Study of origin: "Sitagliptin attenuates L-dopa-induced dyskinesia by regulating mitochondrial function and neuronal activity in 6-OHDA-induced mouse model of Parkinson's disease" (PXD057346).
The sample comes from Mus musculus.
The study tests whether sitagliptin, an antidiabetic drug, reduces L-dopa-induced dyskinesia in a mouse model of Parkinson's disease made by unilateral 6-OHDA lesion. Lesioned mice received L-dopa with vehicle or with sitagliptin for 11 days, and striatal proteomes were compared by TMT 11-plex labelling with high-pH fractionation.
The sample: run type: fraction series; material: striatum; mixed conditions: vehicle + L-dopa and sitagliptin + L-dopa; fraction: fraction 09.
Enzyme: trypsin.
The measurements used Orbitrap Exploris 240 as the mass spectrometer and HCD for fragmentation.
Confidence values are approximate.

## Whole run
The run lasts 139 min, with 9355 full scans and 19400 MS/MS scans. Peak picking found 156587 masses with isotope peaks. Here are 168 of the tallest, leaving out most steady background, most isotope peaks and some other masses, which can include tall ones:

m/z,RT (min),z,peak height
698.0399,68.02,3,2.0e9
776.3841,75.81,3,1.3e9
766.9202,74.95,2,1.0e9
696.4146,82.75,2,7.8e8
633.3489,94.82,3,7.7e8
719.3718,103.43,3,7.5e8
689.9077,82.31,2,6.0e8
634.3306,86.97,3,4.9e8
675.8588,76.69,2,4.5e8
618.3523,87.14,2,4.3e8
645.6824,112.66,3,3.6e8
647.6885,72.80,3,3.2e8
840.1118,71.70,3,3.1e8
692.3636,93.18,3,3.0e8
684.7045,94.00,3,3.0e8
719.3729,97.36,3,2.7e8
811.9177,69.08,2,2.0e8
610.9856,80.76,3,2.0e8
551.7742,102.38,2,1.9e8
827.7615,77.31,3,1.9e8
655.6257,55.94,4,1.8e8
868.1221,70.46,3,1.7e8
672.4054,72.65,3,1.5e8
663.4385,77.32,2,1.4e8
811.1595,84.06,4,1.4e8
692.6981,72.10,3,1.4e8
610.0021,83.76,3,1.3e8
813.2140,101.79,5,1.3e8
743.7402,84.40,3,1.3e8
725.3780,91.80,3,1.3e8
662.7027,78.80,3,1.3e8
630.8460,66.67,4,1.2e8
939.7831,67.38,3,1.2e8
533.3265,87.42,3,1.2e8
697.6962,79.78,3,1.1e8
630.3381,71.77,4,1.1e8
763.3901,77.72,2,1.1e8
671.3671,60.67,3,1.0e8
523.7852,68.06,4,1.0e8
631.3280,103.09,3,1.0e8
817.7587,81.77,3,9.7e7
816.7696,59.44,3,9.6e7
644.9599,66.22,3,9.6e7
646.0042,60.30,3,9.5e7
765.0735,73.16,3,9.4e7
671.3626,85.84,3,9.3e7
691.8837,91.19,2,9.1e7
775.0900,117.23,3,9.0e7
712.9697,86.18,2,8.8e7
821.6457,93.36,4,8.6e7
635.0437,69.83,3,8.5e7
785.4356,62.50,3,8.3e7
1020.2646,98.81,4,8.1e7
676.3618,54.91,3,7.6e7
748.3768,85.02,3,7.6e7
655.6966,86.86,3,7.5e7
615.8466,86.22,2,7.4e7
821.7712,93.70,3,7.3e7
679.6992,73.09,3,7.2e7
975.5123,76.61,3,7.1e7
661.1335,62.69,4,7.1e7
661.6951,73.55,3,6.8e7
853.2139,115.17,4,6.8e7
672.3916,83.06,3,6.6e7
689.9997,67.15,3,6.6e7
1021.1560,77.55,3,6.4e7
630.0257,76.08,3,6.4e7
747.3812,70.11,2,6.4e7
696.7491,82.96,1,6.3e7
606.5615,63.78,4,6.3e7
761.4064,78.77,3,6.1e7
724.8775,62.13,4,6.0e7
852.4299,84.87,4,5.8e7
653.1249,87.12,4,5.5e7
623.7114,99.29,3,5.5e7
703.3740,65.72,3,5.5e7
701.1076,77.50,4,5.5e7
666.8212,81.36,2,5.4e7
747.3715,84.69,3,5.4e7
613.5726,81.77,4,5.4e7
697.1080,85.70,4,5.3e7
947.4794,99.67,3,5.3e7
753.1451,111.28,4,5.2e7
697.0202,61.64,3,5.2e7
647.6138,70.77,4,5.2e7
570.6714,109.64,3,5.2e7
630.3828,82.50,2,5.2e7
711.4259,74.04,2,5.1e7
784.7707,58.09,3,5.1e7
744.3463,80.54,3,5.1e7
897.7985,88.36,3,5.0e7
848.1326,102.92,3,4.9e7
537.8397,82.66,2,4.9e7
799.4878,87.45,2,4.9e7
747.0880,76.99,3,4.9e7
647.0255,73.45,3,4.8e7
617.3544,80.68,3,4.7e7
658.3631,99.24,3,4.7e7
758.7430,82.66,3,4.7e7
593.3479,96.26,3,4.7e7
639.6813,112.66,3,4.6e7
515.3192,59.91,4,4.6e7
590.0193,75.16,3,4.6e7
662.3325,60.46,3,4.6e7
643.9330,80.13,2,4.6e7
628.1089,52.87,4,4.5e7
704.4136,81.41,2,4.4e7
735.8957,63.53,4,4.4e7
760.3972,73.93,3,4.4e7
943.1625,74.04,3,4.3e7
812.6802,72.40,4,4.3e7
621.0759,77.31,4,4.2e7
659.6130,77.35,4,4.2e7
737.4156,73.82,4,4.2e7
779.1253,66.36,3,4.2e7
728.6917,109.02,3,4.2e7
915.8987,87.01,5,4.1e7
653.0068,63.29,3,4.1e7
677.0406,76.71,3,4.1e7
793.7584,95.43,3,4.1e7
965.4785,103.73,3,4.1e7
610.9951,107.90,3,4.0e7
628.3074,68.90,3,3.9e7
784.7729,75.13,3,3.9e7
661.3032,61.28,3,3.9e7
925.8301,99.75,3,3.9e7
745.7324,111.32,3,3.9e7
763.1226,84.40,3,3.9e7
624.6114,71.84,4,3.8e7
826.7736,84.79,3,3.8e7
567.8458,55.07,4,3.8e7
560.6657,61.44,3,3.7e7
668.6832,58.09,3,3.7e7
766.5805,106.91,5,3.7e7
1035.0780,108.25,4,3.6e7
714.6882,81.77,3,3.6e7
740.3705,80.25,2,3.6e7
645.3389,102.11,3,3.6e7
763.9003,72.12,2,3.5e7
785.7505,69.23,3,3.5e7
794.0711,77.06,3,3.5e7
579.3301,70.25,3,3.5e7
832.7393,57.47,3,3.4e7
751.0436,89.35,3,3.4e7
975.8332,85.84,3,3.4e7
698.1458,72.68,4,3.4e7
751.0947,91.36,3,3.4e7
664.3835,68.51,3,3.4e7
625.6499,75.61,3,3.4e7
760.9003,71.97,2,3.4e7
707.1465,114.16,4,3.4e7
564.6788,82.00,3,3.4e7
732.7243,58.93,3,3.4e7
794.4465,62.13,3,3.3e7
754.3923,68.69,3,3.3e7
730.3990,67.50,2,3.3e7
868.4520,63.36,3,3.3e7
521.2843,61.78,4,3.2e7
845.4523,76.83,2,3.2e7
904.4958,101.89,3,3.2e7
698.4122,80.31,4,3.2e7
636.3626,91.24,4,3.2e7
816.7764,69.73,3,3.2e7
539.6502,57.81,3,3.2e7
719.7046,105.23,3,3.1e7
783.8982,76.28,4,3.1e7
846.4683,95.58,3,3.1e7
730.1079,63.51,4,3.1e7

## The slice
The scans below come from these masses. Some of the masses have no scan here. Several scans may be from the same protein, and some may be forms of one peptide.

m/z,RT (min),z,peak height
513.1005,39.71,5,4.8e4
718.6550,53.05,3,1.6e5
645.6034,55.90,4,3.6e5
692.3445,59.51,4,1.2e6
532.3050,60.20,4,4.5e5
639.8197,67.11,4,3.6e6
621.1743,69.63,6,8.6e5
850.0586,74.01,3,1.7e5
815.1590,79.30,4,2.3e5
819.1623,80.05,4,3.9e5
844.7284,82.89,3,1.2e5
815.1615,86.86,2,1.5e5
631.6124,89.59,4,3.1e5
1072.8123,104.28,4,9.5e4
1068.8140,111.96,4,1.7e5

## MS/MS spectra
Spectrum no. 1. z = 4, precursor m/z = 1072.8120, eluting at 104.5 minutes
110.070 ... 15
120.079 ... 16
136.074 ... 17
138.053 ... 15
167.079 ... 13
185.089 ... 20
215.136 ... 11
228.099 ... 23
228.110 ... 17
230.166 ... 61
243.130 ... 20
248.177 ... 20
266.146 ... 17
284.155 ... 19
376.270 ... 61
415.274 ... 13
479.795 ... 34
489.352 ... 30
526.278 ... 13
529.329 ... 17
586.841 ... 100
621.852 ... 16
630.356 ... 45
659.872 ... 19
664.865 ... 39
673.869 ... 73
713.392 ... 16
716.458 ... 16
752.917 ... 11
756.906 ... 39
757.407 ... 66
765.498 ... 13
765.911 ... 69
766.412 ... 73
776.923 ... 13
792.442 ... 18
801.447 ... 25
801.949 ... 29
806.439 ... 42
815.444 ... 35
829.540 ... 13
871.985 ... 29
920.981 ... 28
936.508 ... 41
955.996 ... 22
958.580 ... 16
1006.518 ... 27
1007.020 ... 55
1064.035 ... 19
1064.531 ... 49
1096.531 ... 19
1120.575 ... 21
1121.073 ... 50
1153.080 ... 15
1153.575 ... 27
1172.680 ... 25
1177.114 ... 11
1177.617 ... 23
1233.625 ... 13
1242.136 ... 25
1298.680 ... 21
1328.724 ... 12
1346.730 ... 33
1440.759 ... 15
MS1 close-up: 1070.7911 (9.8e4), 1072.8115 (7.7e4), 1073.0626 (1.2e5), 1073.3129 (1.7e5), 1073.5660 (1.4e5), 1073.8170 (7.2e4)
Peak annotations:
376.270 y1
489.352 y2
765.498 y4
716.458 b2
829.540 b3
415.274 b3^2
958.580 b4
479.795 b4^2
529.329 b5^2
1172.680 b6
586.841 b6^2
630.356 b7^2
1346.730 b8
673.869 b8^2
765.911 b10^2
815.444 b11^2
871.985 b12^2
936.508 b13^2
1328.724 b8-18
664.865 b8-18^2
713.392 b9-18^2
756.906 b10-18^2
806.439 b11-18^2
167.079 internal-SP-18
185.089 internal-SP
215.136 internal-EI-28
243.130 internal-EI
266.146 internal-PSV-18
284.155 internal-PSV
526.278 internal-PSVLE
120.079 immonium F
136.074 immonium Y
230.166 intact tag
757.407 b10-18^2+i
766.412 b10^2+i
Peptide: [+229.1629]-K[+229.1629]EIEVDSSPSVLEILDTAGTEQFASM[+15.9949]RDLYIK[+229.1629] - probable, 90%

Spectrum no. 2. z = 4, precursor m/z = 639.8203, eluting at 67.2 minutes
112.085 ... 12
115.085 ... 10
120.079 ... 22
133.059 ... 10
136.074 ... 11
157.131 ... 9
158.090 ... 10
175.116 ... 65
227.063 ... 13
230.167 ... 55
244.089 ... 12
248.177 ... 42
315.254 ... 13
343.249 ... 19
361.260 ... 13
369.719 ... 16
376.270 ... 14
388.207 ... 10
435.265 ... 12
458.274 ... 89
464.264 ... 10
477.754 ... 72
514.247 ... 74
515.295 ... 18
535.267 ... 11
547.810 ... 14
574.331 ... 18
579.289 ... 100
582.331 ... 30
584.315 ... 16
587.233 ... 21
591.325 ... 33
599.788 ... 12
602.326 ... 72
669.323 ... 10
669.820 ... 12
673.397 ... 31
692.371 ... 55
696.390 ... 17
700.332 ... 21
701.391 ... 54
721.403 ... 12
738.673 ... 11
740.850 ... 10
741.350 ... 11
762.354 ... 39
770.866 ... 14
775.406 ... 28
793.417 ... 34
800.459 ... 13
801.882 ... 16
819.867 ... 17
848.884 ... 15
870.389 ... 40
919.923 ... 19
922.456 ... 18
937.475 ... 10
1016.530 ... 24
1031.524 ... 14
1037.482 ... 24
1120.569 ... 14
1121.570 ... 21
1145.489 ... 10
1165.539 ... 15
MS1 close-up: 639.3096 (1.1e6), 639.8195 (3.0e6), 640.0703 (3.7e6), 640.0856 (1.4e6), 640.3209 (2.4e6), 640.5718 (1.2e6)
Peak annotations: nothing assigned
Peptide: no reliable match

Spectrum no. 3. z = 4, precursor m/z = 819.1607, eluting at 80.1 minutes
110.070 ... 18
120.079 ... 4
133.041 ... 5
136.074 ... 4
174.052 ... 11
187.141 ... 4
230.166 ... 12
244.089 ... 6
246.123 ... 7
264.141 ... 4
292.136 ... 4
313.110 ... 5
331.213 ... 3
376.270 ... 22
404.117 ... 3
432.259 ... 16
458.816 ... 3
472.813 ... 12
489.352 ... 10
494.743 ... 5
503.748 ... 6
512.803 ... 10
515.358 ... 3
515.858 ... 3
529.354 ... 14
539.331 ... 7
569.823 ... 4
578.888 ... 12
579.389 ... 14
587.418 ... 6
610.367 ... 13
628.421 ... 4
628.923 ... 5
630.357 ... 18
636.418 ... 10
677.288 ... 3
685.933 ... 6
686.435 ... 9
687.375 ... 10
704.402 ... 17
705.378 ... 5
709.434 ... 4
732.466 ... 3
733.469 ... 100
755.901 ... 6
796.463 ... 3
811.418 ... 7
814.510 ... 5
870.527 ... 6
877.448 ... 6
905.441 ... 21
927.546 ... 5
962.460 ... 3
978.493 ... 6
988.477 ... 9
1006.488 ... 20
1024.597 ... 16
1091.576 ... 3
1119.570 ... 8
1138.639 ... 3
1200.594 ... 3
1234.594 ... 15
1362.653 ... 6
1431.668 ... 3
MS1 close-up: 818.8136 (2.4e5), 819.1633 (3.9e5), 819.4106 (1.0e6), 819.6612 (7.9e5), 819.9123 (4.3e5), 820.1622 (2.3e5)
Peak annotations:
376.270 y1
489.352 y2
636.418 y3
733.469 y4
870.527 y5
927.546 y6
1024.597 y7
512.803 y7^2
1138.639 y8
569.823 y8^2
705.378 y11^2
755.901 y12^2
331.213 b1
432.259 b2
630.357 b4
687.375 b5
905.441 b6
1006.488 b7
1119.570 b8
1234.594 b9
1362.653 b10
811.418 y13-17^2
988.477 b7-18
877.448 a6
978.493 a7
1091.576 a8
244.089 internal-DQ
292.136 internal-PGH
404.117 internal-DQC[+57.0215]
110.070 immonium H
120.079 immonium F
133.041 immonium C(cam)
230.166 intact tag
Peptide: [+229.1629]-TTPTGW[+31.9898]TLDQC[+57.0215]IQTGVDNPGHPFIK[+229.1629] - probable, 90%

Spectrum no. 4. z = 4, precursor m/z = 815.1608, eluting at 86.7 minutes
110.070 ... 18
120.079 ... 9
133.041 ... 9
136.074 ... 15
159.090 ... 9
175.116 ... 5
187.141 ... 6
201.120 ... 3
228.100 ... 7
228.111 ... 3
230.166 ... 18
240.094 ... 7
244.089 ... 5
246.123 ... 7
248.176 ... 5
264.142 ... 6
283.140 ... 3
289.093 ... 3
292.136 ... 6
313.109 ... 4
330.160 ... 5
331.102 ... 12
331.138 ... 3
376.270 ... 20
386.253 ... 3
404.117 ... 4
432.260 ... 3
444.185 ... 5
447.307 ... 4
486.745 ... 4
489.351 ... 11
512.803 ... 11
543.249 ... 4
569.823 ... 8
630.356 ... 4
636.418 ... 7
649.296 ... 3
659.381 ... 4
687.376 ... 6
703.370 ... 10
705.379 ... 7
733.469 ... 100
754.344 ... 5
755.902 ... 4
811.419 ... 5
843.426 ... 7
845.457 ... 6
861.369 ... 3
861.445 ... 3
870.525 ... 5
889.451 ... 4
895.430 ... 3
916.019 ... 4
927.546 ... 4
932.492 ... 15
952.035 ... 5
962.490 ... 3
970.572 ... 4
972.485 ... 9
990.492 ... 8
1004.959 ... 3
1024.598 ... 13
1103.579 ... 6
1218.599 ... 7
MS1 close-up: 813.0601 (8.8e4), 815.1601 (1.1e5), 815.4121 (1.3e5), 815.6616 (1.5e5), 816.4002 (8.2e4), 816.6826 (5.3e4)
Compared with scan 3, this peptide measures about 16.00 Da lighter. Recurring here: that scan's y4, y5, y6, y7, y7^2, y8^2, y11^2 and y12^2. Shifted by that mass: that scan's b6 to 889.451, b7 to 990.492, b8 to 1103.579, b9 to 1218.599.
Peak annotations:
376.270 y1
489.351 y2
636.418 y3
733.469 y4
870.525 y5
927.546 y6
1024.598 y7
512.803 y7^2
569.823 y8^2
705.379 y11^2
755.902 y12^2
432.260 b2
630.356 b4
687.376 b5
889.451 b6
990.492 b7
1103.579 b8
1218.599 b9
811.419 y13-17^2
972.485 b7-18
659.381 a5
244.089 internal-DQ
289.093 internal-QC[+57.0215]
292.136 internal-PGH
330.160 internal-TLD
404.117 internal-DQC[+57.0215]
110.070 immonium H
120.079 immonium F
133.041 immonium C(cam)
159.090 immonium W
230.166 intact tag
Peptide: [+229.1629]-TTPTGW[+15.9949]TLDQC[+57.0215]IQTGVDNPGHPFIK[+229.1629] - favoured, 75% / something unlisted - outside chance, 25%

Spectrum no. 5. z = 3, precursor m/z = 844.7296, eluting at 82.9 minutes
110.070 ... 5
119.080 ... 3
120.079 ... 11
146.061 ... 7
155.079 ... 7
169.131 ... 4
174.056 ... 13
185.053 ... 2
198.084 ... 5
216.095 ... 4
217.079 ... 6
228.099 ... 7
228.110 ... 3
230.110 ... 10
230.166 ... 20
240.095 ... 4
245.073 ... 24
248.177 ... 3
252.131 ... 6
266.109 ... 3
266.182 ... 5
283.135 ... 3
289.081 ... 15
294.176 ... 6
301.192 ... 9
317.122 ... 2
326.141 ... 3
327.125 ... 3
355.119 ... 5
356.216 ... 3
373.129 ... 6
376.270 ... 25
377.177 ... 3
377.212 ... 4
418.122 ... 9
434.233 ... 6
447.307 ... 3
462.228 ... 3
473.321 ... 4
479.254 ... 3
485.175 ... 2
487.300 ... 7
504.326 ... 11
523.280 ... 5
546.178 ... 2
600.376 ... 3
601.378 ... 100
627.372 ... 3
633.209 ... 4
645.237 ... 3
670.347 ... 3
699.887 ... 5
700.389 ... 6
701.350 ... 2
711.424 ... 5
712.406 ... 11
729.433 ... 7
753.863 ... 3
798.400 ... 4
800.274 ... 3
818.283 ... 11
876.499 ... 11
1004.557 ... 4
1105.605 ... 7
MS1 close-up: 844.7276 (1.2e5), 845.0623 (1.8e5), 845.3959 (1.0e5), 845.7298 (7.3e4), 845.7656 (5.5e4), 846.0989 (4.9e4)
Peak annotations:
376.270 y1
504.326 y2
601.378 y3
301.192 y3^2
729.433 y4
876.499 y5
1004.557 y6
1105.605 y7
699.887 y10^2
174.056 b1
289.081 b2
418.122 b3
546.178 b4
633.209 b5
818.283 b7
487.300 y2-17
711.424 y4-18
712.406 y4-17
800.274 b7-18
146.061 a1
155.079 internal-GP
198.084 internal-QS-18
216.095 internal-QS
217.079 internal-DE-28
230.110 internal-TQ
245.073 internal-DE
252.131 internal-GPP
283.135 internal-QGP
294.176 internal-PPV
317.122 internal-QGM
355.119 internal-DEQ-18
373.129 internal-DEQ
377.177 internal-TQF
523.280 internal-PPVTQ
670.347 internal-PPVTQF
701.350 internal-PVTQFQ
120.079 immonium F
230.166 intact tag
700.389 y10^2+i
Peptide: [+42.0106]-MDEQSQGMQGPPVTQFQPQK[+229.1629] - secure, 99%

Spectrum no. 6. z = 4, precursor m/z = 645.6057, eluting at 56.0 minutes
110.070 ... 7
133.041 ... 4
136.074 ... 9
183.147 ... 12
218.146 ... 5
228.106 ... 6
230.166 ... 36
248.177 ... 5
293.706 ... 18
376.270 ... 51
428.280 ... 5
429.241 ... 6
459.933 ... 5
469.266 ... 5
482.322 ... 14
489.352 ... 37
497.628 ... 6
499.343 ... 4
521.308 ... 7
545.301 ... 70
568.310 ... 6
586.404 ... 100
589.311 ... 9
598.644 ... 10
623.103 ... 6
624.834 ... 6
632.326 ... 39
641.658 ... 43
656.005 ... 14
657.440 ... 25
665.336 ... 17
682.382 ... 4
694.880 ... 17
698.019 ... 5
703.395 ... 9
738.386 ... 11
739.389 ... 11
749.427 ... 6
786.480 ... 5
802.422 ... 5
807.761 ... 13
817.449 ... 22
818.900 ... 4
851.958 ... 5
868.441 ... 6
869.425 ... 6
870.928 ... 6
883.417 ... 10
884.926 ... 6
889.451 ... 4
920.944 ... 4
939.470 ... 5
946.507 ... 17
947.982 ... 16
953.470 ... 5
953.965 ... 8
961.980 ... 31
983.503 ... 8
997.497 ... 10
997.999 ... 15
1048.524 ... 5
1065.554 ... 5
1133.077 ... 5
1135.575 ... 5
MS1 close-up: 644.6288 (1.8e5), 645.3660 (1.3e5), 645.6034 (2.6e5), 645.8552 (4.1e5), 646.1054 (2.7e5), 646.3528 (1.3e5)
Peak annotations:
376.270 y1
489.352 y2
586.404 y3
293.706 y3^2
657.440 y4
786.480 y5
946.507 y6
499.343 b2
1048.524 b6
703.395 b7^2
469.266 b7^3
817.449 b9^2
545.301 b9^3
598.644 b10^3
961.980 b11^2
641.658 b11^3
997.497 b12^2
665.336 b12^3
983.503 y12-18^2
482.322 b2-17
868.441 b5-17
694.880 b7-17^2
953.470 b11-17^2
749.427 internal-YK[+229.1629]ID
133.041 immonium C(cam)
136.074 immonium Y
230.166 intact tag
953.965 b11-17^2+i
997.999 b12^2+i
Peptide: [+229.1629]-LRPC[+57.0215]EYK[+229.1629]IDC[+57.0215]EAPLK[+229.1629] - secure, 99%

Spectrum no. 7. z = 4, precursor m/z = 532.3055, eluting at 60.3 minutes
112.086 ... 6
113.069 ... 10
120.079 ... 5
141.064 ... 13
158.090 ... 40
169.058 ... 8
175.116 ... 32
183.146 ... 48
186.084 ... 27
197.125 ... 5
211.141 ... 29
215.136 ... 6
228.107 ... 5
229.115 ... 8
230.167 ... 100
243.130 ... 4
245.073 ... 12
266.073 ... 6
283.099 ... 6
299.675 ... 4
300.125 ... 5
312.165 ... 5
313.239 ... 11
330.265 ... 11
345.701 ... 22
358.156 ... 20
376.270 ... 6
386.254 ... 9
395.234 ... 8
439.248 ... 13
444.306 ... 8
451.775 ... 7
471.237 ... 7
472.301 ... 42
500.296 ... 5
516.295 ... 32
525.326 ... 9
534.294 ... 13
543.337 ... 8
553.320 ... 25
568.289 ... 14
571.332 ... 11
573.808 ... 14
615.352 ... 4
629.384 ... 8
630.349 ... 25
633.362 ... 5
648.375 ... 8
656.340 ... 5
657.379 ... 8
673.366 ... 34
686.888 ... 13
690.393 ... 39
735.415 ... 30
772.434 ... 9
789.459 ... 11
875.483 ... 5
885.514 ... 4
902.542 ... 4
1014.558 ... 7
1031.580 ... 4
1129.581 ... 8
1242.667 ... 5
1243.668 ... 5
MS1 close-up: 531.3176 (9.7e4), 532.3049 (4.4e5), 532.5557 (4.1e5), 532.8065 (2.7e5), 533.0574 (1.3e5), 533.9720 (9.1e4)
Peak annotations:
175.116 y1
690.393 y5
345.701 y5^2
789.459 y6
395.234 y6^2
902.542 y7
451.775 y7^2
1031.580 y8
516.295 y8^2
573.808 y9^2
630.349 y10^2
686.888 y11^2
735.415 y12^2
186.084 b2
300.125 b3
657.379 b4
673.366 y5-17
772.434 y6-17
885.514 y7-17
1014.558 y8-17
1129.581 y9-17
1242.667 y10-17
169.058 b2-17
283.099 b3-17
158.090 a2
629.384 a4
183.146 internal-PL-28
197.125 internal-VP
211.141 internal-PL
215.136 internal-EI-28
229.115 internal-LD
243.130 internal-EI
245.073 internal-DE
358.156 internal-LDE
439.248 internal-PLLD
444.306 internal-NK[+229.1629]-28
471.237 internal-LLDE
472.301 internal-NK[+229.1629]
543.337 internal-ANK[+229.1629]
568.289 internal-PLLDE
112.086 immonium R-17
230.167 intact tag
1243.668 y10-17+i
Peptide: NANK[+229.1629]PLLDEIVPVYRR - secure, 99%

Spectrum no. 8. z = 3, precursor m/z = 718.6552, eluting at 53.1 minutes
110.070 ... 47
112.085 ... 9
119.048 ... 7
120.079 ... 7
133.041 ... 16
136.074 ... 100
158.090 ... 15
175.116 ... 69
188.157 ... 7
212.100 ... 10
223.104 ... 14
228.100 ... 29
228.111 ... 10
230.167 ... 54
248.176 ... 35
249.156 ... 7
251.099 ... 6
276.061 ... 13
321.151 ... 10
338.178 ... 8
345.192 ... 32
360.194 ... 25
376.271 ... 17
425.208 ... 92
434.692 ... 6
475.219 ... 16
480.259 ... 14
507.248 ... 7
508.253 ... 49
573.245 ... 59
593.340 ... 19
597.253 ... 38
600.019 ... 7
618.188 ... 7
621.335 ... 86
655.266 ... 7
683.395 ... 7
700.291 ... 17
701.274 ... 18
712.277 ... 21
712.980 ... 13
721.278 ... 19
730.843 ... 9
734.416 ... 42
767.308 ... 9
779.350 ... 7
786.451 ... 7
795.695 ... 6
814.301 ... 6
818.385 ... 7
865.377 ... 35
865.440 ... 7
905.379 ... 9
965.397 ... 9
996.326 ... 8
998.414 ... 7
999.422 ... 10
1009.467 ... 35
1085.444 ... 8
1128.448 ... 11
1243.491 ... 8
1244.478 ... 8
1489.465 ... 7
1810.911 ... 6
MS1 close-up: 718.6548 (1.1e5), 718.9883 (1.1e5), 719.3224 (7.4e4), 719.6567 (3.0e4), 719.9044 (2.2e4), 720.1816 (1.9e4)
Peak annotations:
175.116 y1
338.178 y2
425.208 y3
597.253 y5
712.277 y6
434.692 y7^2
573.245 y9^2
767.308 y12^2
905.379 y14^2
345.192 b1
508.253 b2
621.335 b3
734.416 b4
1009.467 b6
779.350 b10^2
865.377 b12^2
158.090 y1-17
321.151 y2-17
965.397 y8-17
1128.448 y9-17
480.259 a2
593.340 a3
712.980 p-17^3
223.104 internal-SY-28
251.099 internal-SY
276.061 internal-C[+57.0215]D
112.085 immonium R-17
133.041 immonium C(cam)
136.074 immonium Y
230.167 intact tag
Peptide: [+229.1629]-DYLLC[+57.0215]DYNRDGDSYR - secure, 99%

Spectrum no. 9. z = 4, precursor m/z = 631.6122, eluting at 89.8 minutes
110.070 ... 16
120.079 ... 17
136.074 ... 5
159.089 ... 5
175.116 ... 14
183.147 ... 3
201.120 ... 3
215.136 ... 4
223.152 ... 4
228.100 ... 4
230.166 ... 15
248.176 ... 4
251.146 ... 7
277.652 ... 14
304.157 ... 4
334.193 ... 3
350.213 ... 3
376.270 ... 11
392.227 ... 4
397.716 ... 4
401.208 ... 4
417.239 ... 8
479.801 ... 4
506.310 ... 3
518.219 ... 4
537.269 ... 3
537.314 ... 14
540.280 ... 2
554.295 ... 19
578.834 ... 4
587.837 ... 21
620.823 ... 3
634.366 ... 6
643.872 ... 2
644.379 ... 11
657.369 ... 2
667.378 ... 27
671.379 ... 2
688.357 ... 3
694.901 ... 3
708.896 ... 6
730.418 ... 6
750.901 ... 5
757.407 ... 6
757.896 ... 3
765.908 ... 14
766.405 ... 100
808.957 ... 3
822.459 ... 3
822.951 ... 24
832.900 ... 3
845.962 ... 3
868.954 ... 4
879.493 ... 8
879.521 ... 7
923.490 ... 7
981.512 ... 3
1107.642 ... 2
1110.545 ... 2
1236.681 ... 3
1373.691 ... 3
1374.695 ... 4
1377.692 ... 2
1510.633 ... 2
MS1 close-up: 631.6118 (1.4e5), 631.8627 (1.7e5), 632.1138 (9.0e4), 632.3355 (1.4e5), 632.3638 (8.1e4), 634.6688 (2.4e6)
Peak annotations:
175.116 y1
304.157 y2
417.239 y3
554.295 y4
277.652 y4^2
667.378 y5
334.193 y5^2
879.521 y7
1107.642 y9
1236.681 y10
479.801 b5^2
537.314 b6^2
587.837 b7^2
644.379 b8^2
708.896 b9^2
766.405 b10^2
822.951 b11^2
879.493 b12^2
537.269 y4-17
578.834 b7-18^2
757.407 b10-18^2
757.896 b10-17^2
215.136 internal-TI
223.152 internal-LH-28
251.146 internal-LH
350.213 internal-VLH
110.070 immonium H
230.166 intact tag
Peptide: [+229.1629]-LNSGK[+229.1629]DTIEDILVLHLER - secure, 99%
Probably co-isolated: [+229.1629]-YLQFAEELIRPER (3+), giving y3 401.208, b2 506.310, b3 634.366, b6 981.512, b7 1110.545

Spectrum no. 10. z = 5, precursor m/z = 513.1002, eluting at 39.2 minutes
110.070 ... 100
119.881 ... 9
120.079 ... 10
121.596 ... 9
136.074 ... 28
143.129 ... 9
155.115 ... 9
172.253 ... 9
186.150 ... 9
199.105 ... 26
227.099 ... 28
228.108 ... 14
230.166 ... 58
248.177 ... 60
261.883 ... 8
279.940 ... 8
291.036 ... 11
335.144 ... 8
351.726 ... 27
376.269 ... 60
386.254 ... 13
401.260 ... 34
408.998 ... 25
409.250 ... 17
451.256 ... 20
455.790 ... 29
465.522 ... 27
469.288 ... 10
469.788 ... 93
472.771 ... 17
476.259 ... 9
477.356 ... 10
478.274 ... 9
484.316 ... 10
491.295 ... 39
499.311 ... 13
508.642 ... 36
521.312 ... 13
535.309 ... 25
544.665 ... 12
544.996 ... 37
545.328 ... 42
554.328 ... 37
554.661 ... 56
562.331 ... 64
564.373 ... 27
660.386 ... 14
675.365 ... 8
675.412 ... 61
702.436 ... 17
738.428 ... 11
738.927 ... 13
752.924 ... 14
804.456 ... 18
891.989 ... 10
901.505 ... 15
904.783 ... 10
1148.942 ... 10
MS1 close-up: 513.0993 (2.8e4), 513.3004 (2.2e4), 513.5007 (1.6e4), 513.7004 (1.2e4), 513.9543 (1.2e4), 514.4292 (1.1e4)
Peak annotations:
376.269 y1
491.295 y2
562.331 y3
675.412 y4
804.456 y5
901.505 y6
451.256 y6^2
351.726 b2^2
401.260 b3^2
469.788 b4^2
535.309 b5^2
508.642 b7^3
554.328 b8^3
738.428 y9-17^2
199.105 internal-PE-28
227.099 internal-PE
110.070 immonium H
230.166 intact tag
554.661 b8^3+i
738.927 y9-17^2+i
Peptide: [+229.1629]-K[+229.1629]DVHMPK[+229.1629]HPELADK[+229.1629] - secure, 99%

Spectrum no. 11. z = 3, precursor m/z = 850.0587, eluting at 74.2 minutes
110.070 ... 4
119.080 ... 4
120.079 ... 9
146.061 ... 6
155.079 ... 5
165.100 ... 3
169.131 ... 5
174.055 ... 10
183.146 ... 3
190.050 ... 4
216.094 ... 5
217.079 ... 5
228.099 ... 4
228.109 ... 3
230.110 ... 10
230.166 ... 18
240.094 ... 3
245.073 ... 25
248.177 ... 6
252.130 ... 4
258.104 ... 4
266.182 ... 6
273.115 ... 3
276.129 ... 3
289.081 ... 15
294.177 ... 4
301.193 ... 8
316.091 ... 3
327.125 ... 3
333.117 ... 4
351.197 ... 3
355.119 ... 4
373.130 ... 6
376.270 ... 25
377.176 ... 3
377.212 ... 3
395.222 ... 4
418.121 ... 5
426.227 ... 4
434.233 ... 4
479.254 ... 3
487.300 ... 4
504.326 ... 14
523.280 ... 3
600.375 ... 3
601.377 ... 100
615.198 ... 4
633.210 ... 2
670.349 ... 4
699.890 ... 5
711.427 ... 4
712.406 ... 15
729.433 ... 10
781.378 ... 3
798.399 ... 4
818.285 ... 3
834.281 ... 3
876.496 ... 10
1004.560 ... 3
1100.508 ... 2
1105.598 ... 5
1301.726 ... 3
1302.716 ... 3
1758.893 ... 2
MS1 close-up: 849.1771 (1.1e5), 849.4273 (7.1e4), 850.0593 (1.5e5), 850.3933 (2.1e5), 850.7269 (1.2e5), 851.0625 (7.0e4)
Relative to scan 5, this peptide measures about 15.99 Da heavier. The peaks in common include scan 5's y2, y3, y3^2, y4, y5, y6, y7 and y10^2.
Peak annotations:
376.270 y1
504.326 y2
601.377 y3
301.193 y3^2
729.433 y4
876.496 y5
1004.560 y6
1105.598 y7
1301.726 y9
699.890 y10^2
174.055 b1
289.081 b2
418.121 b3
633.210 b5
818.285 b7
487.300 y2-17
711.427 y4-18
712.406 y4-17
615.198 b5-18
146.061 a1
155.079 internal-GP
216.094 internal-QS
217.079 internal-DE-28
230.110 internal-TQ
240.094 internal-EQ-18
245.073 internal-DE
252.130 internal-GPP
258.104 internal-EQ
273.115 internal-SQG
276.129 internal-QF
294.177 internal-PPV
333.117 internal-QGM[+15.9949]
351.197 internal-GPPV
355.119 internal-DEQ-18
373.130 internal-DEQ
377.176 internal-TQF
395.222 internal-PPVT
426.227 internal-PVTQ
523.280 internal-PPVTQ
670.349 internal-PPVTQF
120.079 immonium F
230.166 intact tag
Peptide: [+42.0106]-MDEQSQGM[+15.9949]QGPPVTQFQPQK[+229.1629] - secure, 99%

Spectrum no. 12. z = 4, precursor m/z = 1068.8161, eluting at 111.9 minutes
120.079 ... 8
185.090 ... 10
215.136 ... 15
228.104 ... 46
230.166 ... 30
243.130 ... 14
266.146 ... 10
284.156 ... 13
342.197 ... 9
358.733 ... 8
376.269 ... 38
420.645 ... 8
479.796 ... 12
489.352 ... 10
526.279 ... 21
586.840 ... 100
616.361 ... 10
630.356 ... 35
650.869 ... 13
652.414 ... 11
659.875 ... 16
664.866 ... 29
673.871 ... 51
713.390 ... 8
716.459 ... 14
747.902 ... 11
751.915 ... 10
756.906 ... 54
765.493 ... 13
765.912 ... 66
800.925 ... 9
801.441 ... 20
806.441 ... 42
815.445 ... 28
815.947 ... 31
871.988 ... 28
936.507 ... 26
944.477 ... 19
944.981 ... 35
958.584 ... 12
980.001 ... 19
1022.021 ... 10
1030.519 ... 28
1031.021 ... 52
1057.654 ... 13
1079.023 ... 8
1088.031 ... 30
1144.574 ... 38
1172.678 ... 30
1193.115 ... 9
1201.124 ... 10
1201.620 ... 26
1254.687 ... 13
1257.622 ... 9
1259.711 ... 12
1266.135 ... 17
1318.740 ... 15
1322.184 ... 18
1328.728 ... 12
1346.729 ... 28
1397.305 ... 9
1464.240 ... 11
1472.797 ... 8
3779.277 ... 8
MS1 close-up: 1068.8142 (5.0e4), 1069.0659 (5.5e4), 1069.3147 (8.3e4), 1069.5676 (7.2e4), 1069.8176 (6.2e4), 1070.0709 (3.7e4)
Against scan 1, the neutral mass is about 15.98 Da lighter. Shared peaks include scan 1's b8^2, b10^2, b11^2, b12^2, b13^2, y1, y2 and y4.
Peak annotations:
376.269 y1
489.352 y2
652.414 y3
765.493 y4
1254.687 y8
1472.797 y10
800.925 y11^2
944.477 y14^2
980.001 y15^2
1030.519 y16^2
1088.031 y17^2
1144.574 y18^2
1201.124 y19^2
1322.184 y21^2
716.459 b2
358.733 b2^2
958.584 b4
479.796 b4^2
1057.654 b5
1172.678 b6
586.840 b6^2
1259.711 b7
630.356 b7^2
1346.729 b8
673.871 b8^2
765.912 b10^2
815.445 b11^2
871.988 b12^2
936.507 b13^2
1022.021 y16-17^2
1079.023 y17-18^2
1328.728 b8-18
664.866 b8-18^2
713.390 b9-18^2
756.906 b10-18^2
806.441 b11-18^2
1318.740 a8
185.090 internal-SP
215.136 internal-EI-28
243.130 internal-EI
266.146 internal-PSV-18
284.156 internal-PSV
342.197 internal-IEV
526.279 internal-PSVLE
120.079 immonium F
230.166 intact tag
815.947 b11^2+i
944.981 y14^2+i
1031.021 y16^2+i
1201.620 y19^2+i
Peptide: [+229.1629]-K[+229.1629]EIEVDSSPSVLEILDTAGTEQFASMRDLYIK[+229.1629] - secure, 99%

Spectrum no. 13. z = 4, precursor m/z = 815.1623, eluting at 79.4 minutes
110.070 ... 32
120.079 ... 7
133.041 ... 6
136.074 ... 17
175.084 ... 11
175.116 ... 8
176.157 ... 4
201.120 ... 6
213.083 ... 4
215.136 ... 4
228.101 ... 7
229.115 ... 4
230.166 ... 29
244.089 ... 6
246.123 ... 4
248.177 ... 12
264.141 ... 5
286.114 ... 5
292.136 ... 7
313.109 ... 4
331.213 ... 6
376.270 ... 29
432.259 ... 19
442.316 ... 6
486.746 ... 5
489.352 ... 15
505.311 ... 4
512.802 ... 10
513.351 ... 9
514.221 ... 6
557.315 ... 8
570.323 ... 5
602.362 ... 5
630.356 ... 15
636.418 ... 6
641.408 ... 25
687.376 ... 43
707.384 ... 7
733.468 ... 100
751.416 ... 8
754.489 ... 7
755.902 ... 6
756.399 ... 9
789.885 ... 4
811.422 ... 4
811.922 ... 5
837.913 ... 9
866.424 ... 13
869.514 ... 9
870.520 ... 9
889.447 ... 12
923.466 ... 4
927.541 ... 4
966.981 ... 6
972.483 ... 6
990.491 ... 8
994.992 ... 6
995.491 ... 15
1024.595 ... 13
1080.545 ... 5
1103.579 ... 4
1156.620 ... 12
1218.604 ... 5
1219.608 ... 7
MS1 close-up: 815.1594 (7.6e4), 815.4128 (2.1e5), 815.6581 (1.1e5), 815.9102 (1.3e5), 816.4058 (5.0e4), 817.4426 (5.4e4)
Against scan 3, the neutral mass is about 15.99 Da lighter. Shared peaks include that scan's y2, y3, y4, y5, y6, y7, y7^2 and y12^2. Moved by the same mass: scan 3's b6 to 889.447, b7 to 990.491, b8 to 1103.579, b9 to 1218.604.
Peak annotations:
376.270 y1
489.352 y2
636.418 y3
733.468 y4
870.520 y5
927.541 y6
1024.595 y7
512.802 y7^2
755.902 y12^2
331.213 b1
432.259 b2
630.356 b4
687.376 b5
889.447 b6
990.491 b7
1103.579 b8
1218.604 b9
811.422 y13-17^2
972.483 b7-18
602.362 a4
201.120 internal-LD-28
215.136 internal-TL
229.115 internal-LD
244.089 internal-DQ
292.136 internal-PGH
110.070 immonium H
120.079 immonium F
133.041 immonium C(cam)
230.166 intact tag
756.399 y12^2+i
811.922 y13-17^2+i
1219.608 b9+i
Peptide: [+229.1629]-TTPTGW[+15.9949]TLDQC[+57.0215]IQTGVDNPGHPFIK[+229.1629] - probable, 90%

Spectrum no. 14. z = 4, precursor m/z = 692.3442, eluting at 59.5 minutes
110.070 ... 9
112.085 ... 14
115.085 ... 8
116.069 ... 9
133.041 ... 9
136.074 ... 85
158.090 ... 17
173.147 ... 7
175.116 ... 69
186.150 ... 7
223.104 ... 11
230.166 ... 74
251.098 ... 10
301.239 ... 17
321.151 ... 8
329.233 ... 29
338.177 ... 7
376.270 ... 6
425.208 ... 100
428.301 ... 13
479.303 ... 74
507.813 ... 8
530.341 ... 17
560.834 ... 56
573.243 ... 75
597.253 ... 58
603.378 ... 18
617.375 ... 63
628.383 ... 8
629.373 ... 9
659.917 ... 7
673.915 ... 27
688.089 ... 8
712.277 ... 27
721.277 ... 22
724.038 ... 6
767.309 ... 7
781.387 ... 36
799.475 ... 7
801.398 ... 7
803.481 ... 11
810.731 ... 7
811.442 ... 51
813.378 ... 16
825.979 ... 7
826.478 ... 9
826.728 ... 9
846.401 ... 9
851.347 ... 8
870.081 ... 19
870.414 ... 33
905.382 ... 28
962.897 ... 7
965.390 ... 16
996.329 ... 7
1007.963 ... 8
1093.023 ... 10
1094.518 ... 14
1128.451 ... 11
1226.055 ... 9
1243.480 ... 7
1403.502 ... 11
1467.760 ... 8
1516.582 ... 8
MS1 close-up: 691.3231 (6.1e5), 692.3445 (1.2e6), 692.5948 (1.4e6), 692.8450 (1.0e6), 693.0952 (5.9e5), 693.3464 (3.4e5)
Compared with scan 8, the neutral mass is about 612.40 Da heavier. Recurring here: that scan's y1, y2, y3, y5, y6, y9^2, y12^2 and y14^2.
Peak annotations:
175.116 y1
338.177 y2
425.208 y3
597.253 y5
712.277 y6
573.243 y9^2
767.309 y12^2
905.382 y14^2
962.897 y15^2
813.378 y18^3
329.233 b1
428.301 b2
479.303 b5^2
560.834 b6^2
617.375 b7^2
673.915 b8^2
811.442 b10^2
724.038 b14^3
781.387 b16^3
158.090 y1-17
321.151 y2-17
851.347 y7-17
965.390 y8-17
1128.451 y9-17
1243.480 y10-17
1403.502 y11-17
1516.582 y12-17
301.239 a1
688.089 p-17^4
223.104 internal-SY-28
251.098 internal-SY
629.373 internal-VGK[+229.1629]D
112.085 immonium R-17
133.041 immonium C(cam)
136.074 immonium Y
230.166 intact tag
Peptide: [+229.1629]-VVGK[+229.1629]DYLLC[+57.0215]DYNRDGDSYR - secure, 99%

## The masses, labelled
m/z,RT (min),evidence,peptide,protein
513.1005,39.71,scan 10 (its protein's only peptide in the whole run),[+229.1629]-K[+229.1629]DVHMPK[+229.1629]HPELADK[+229.1629],Small ribosomal subunit protein eS10 (A0A3B2W864) (rests on one peptide)
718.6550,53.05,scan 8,[+229.1629]-DYLLC[+57.0215]DYNRDGDSYR,Capzb
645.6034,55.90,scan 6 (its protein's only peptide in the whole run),[+229.1629]-LRPC[+57.0215]EYK[+229.1629]IDC[+57.0215]EAPLK[+229.1629],Dpf1 (rests on one peptide)
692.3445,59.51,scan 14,[+229.1629]-VVGK[+229.1629]DYLLC[+57.0215]DYNRDGDSYR,Capzb
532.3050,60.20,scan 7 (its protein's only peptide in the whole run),NANK[+229.1629]PLLDEIVPVYRR,Acbd3 (rests on one peptide)
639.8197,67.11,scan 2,no label,-
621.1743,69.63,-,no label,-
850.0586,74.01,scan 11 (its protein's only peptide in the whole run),[+42.0106]-MDEQSQGM[+15.9949]QGPPVTQFQPQK[+229.1629],Nek7 (rests on one peptide)
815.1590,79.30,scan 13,[+229.1629]-TTPTGW[+15.9949]TLDQC[+57.0215]IQTGVDNPGHPFIK[+229.1629],Ckmt1
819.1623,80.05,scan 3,[+229.1629]-TTPTGW[+31.9898]TLDQC[+57.0215]IQTGVDNPGHPFIK[+229.1629],Ckmt1
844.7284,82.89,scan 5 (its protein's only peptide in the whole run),[+42.0106]-MDEQSQGMQGPPVTQFQPQK[+229.1629],Nek7 (rests on one peptide)
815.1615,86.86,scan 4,[+229.1629]-TTPTGW[+15.9949]TLDQC[+57.0215]IQTGVDNPGHPFIK[+229.1629] (uncertain),"Ckmt1, if the peptide is right"
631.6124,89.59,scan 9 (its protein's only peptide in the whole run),[+229.1629]-LNSGK[+229.1629]DTIEDILVLHLER,Inpp5b (rests on one peptide)
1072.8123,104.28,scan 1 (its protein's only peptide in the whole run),[+229.1629]-K[+229.1629]EIEVDSSPSVLEILDTAGTEQFASM[+15.9949]RDLYIK[+229.1629],Rap2b (or a close relative) (rests on one peptide)
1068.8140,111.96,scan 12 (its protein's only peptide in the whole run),[+229.1629]-K[+229.1629]EIEVDSSPSVLEILDTAGTEQFASMRDLYIK[+229.1629],Rap2b (or a close relative) (rests on one peptide)

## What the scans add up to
- Scans 8 and 14: 2 peptides of F-actin-capping protein subunit beta (Capzb, P47757). These scans cover residues 54-72 of its 277 residues.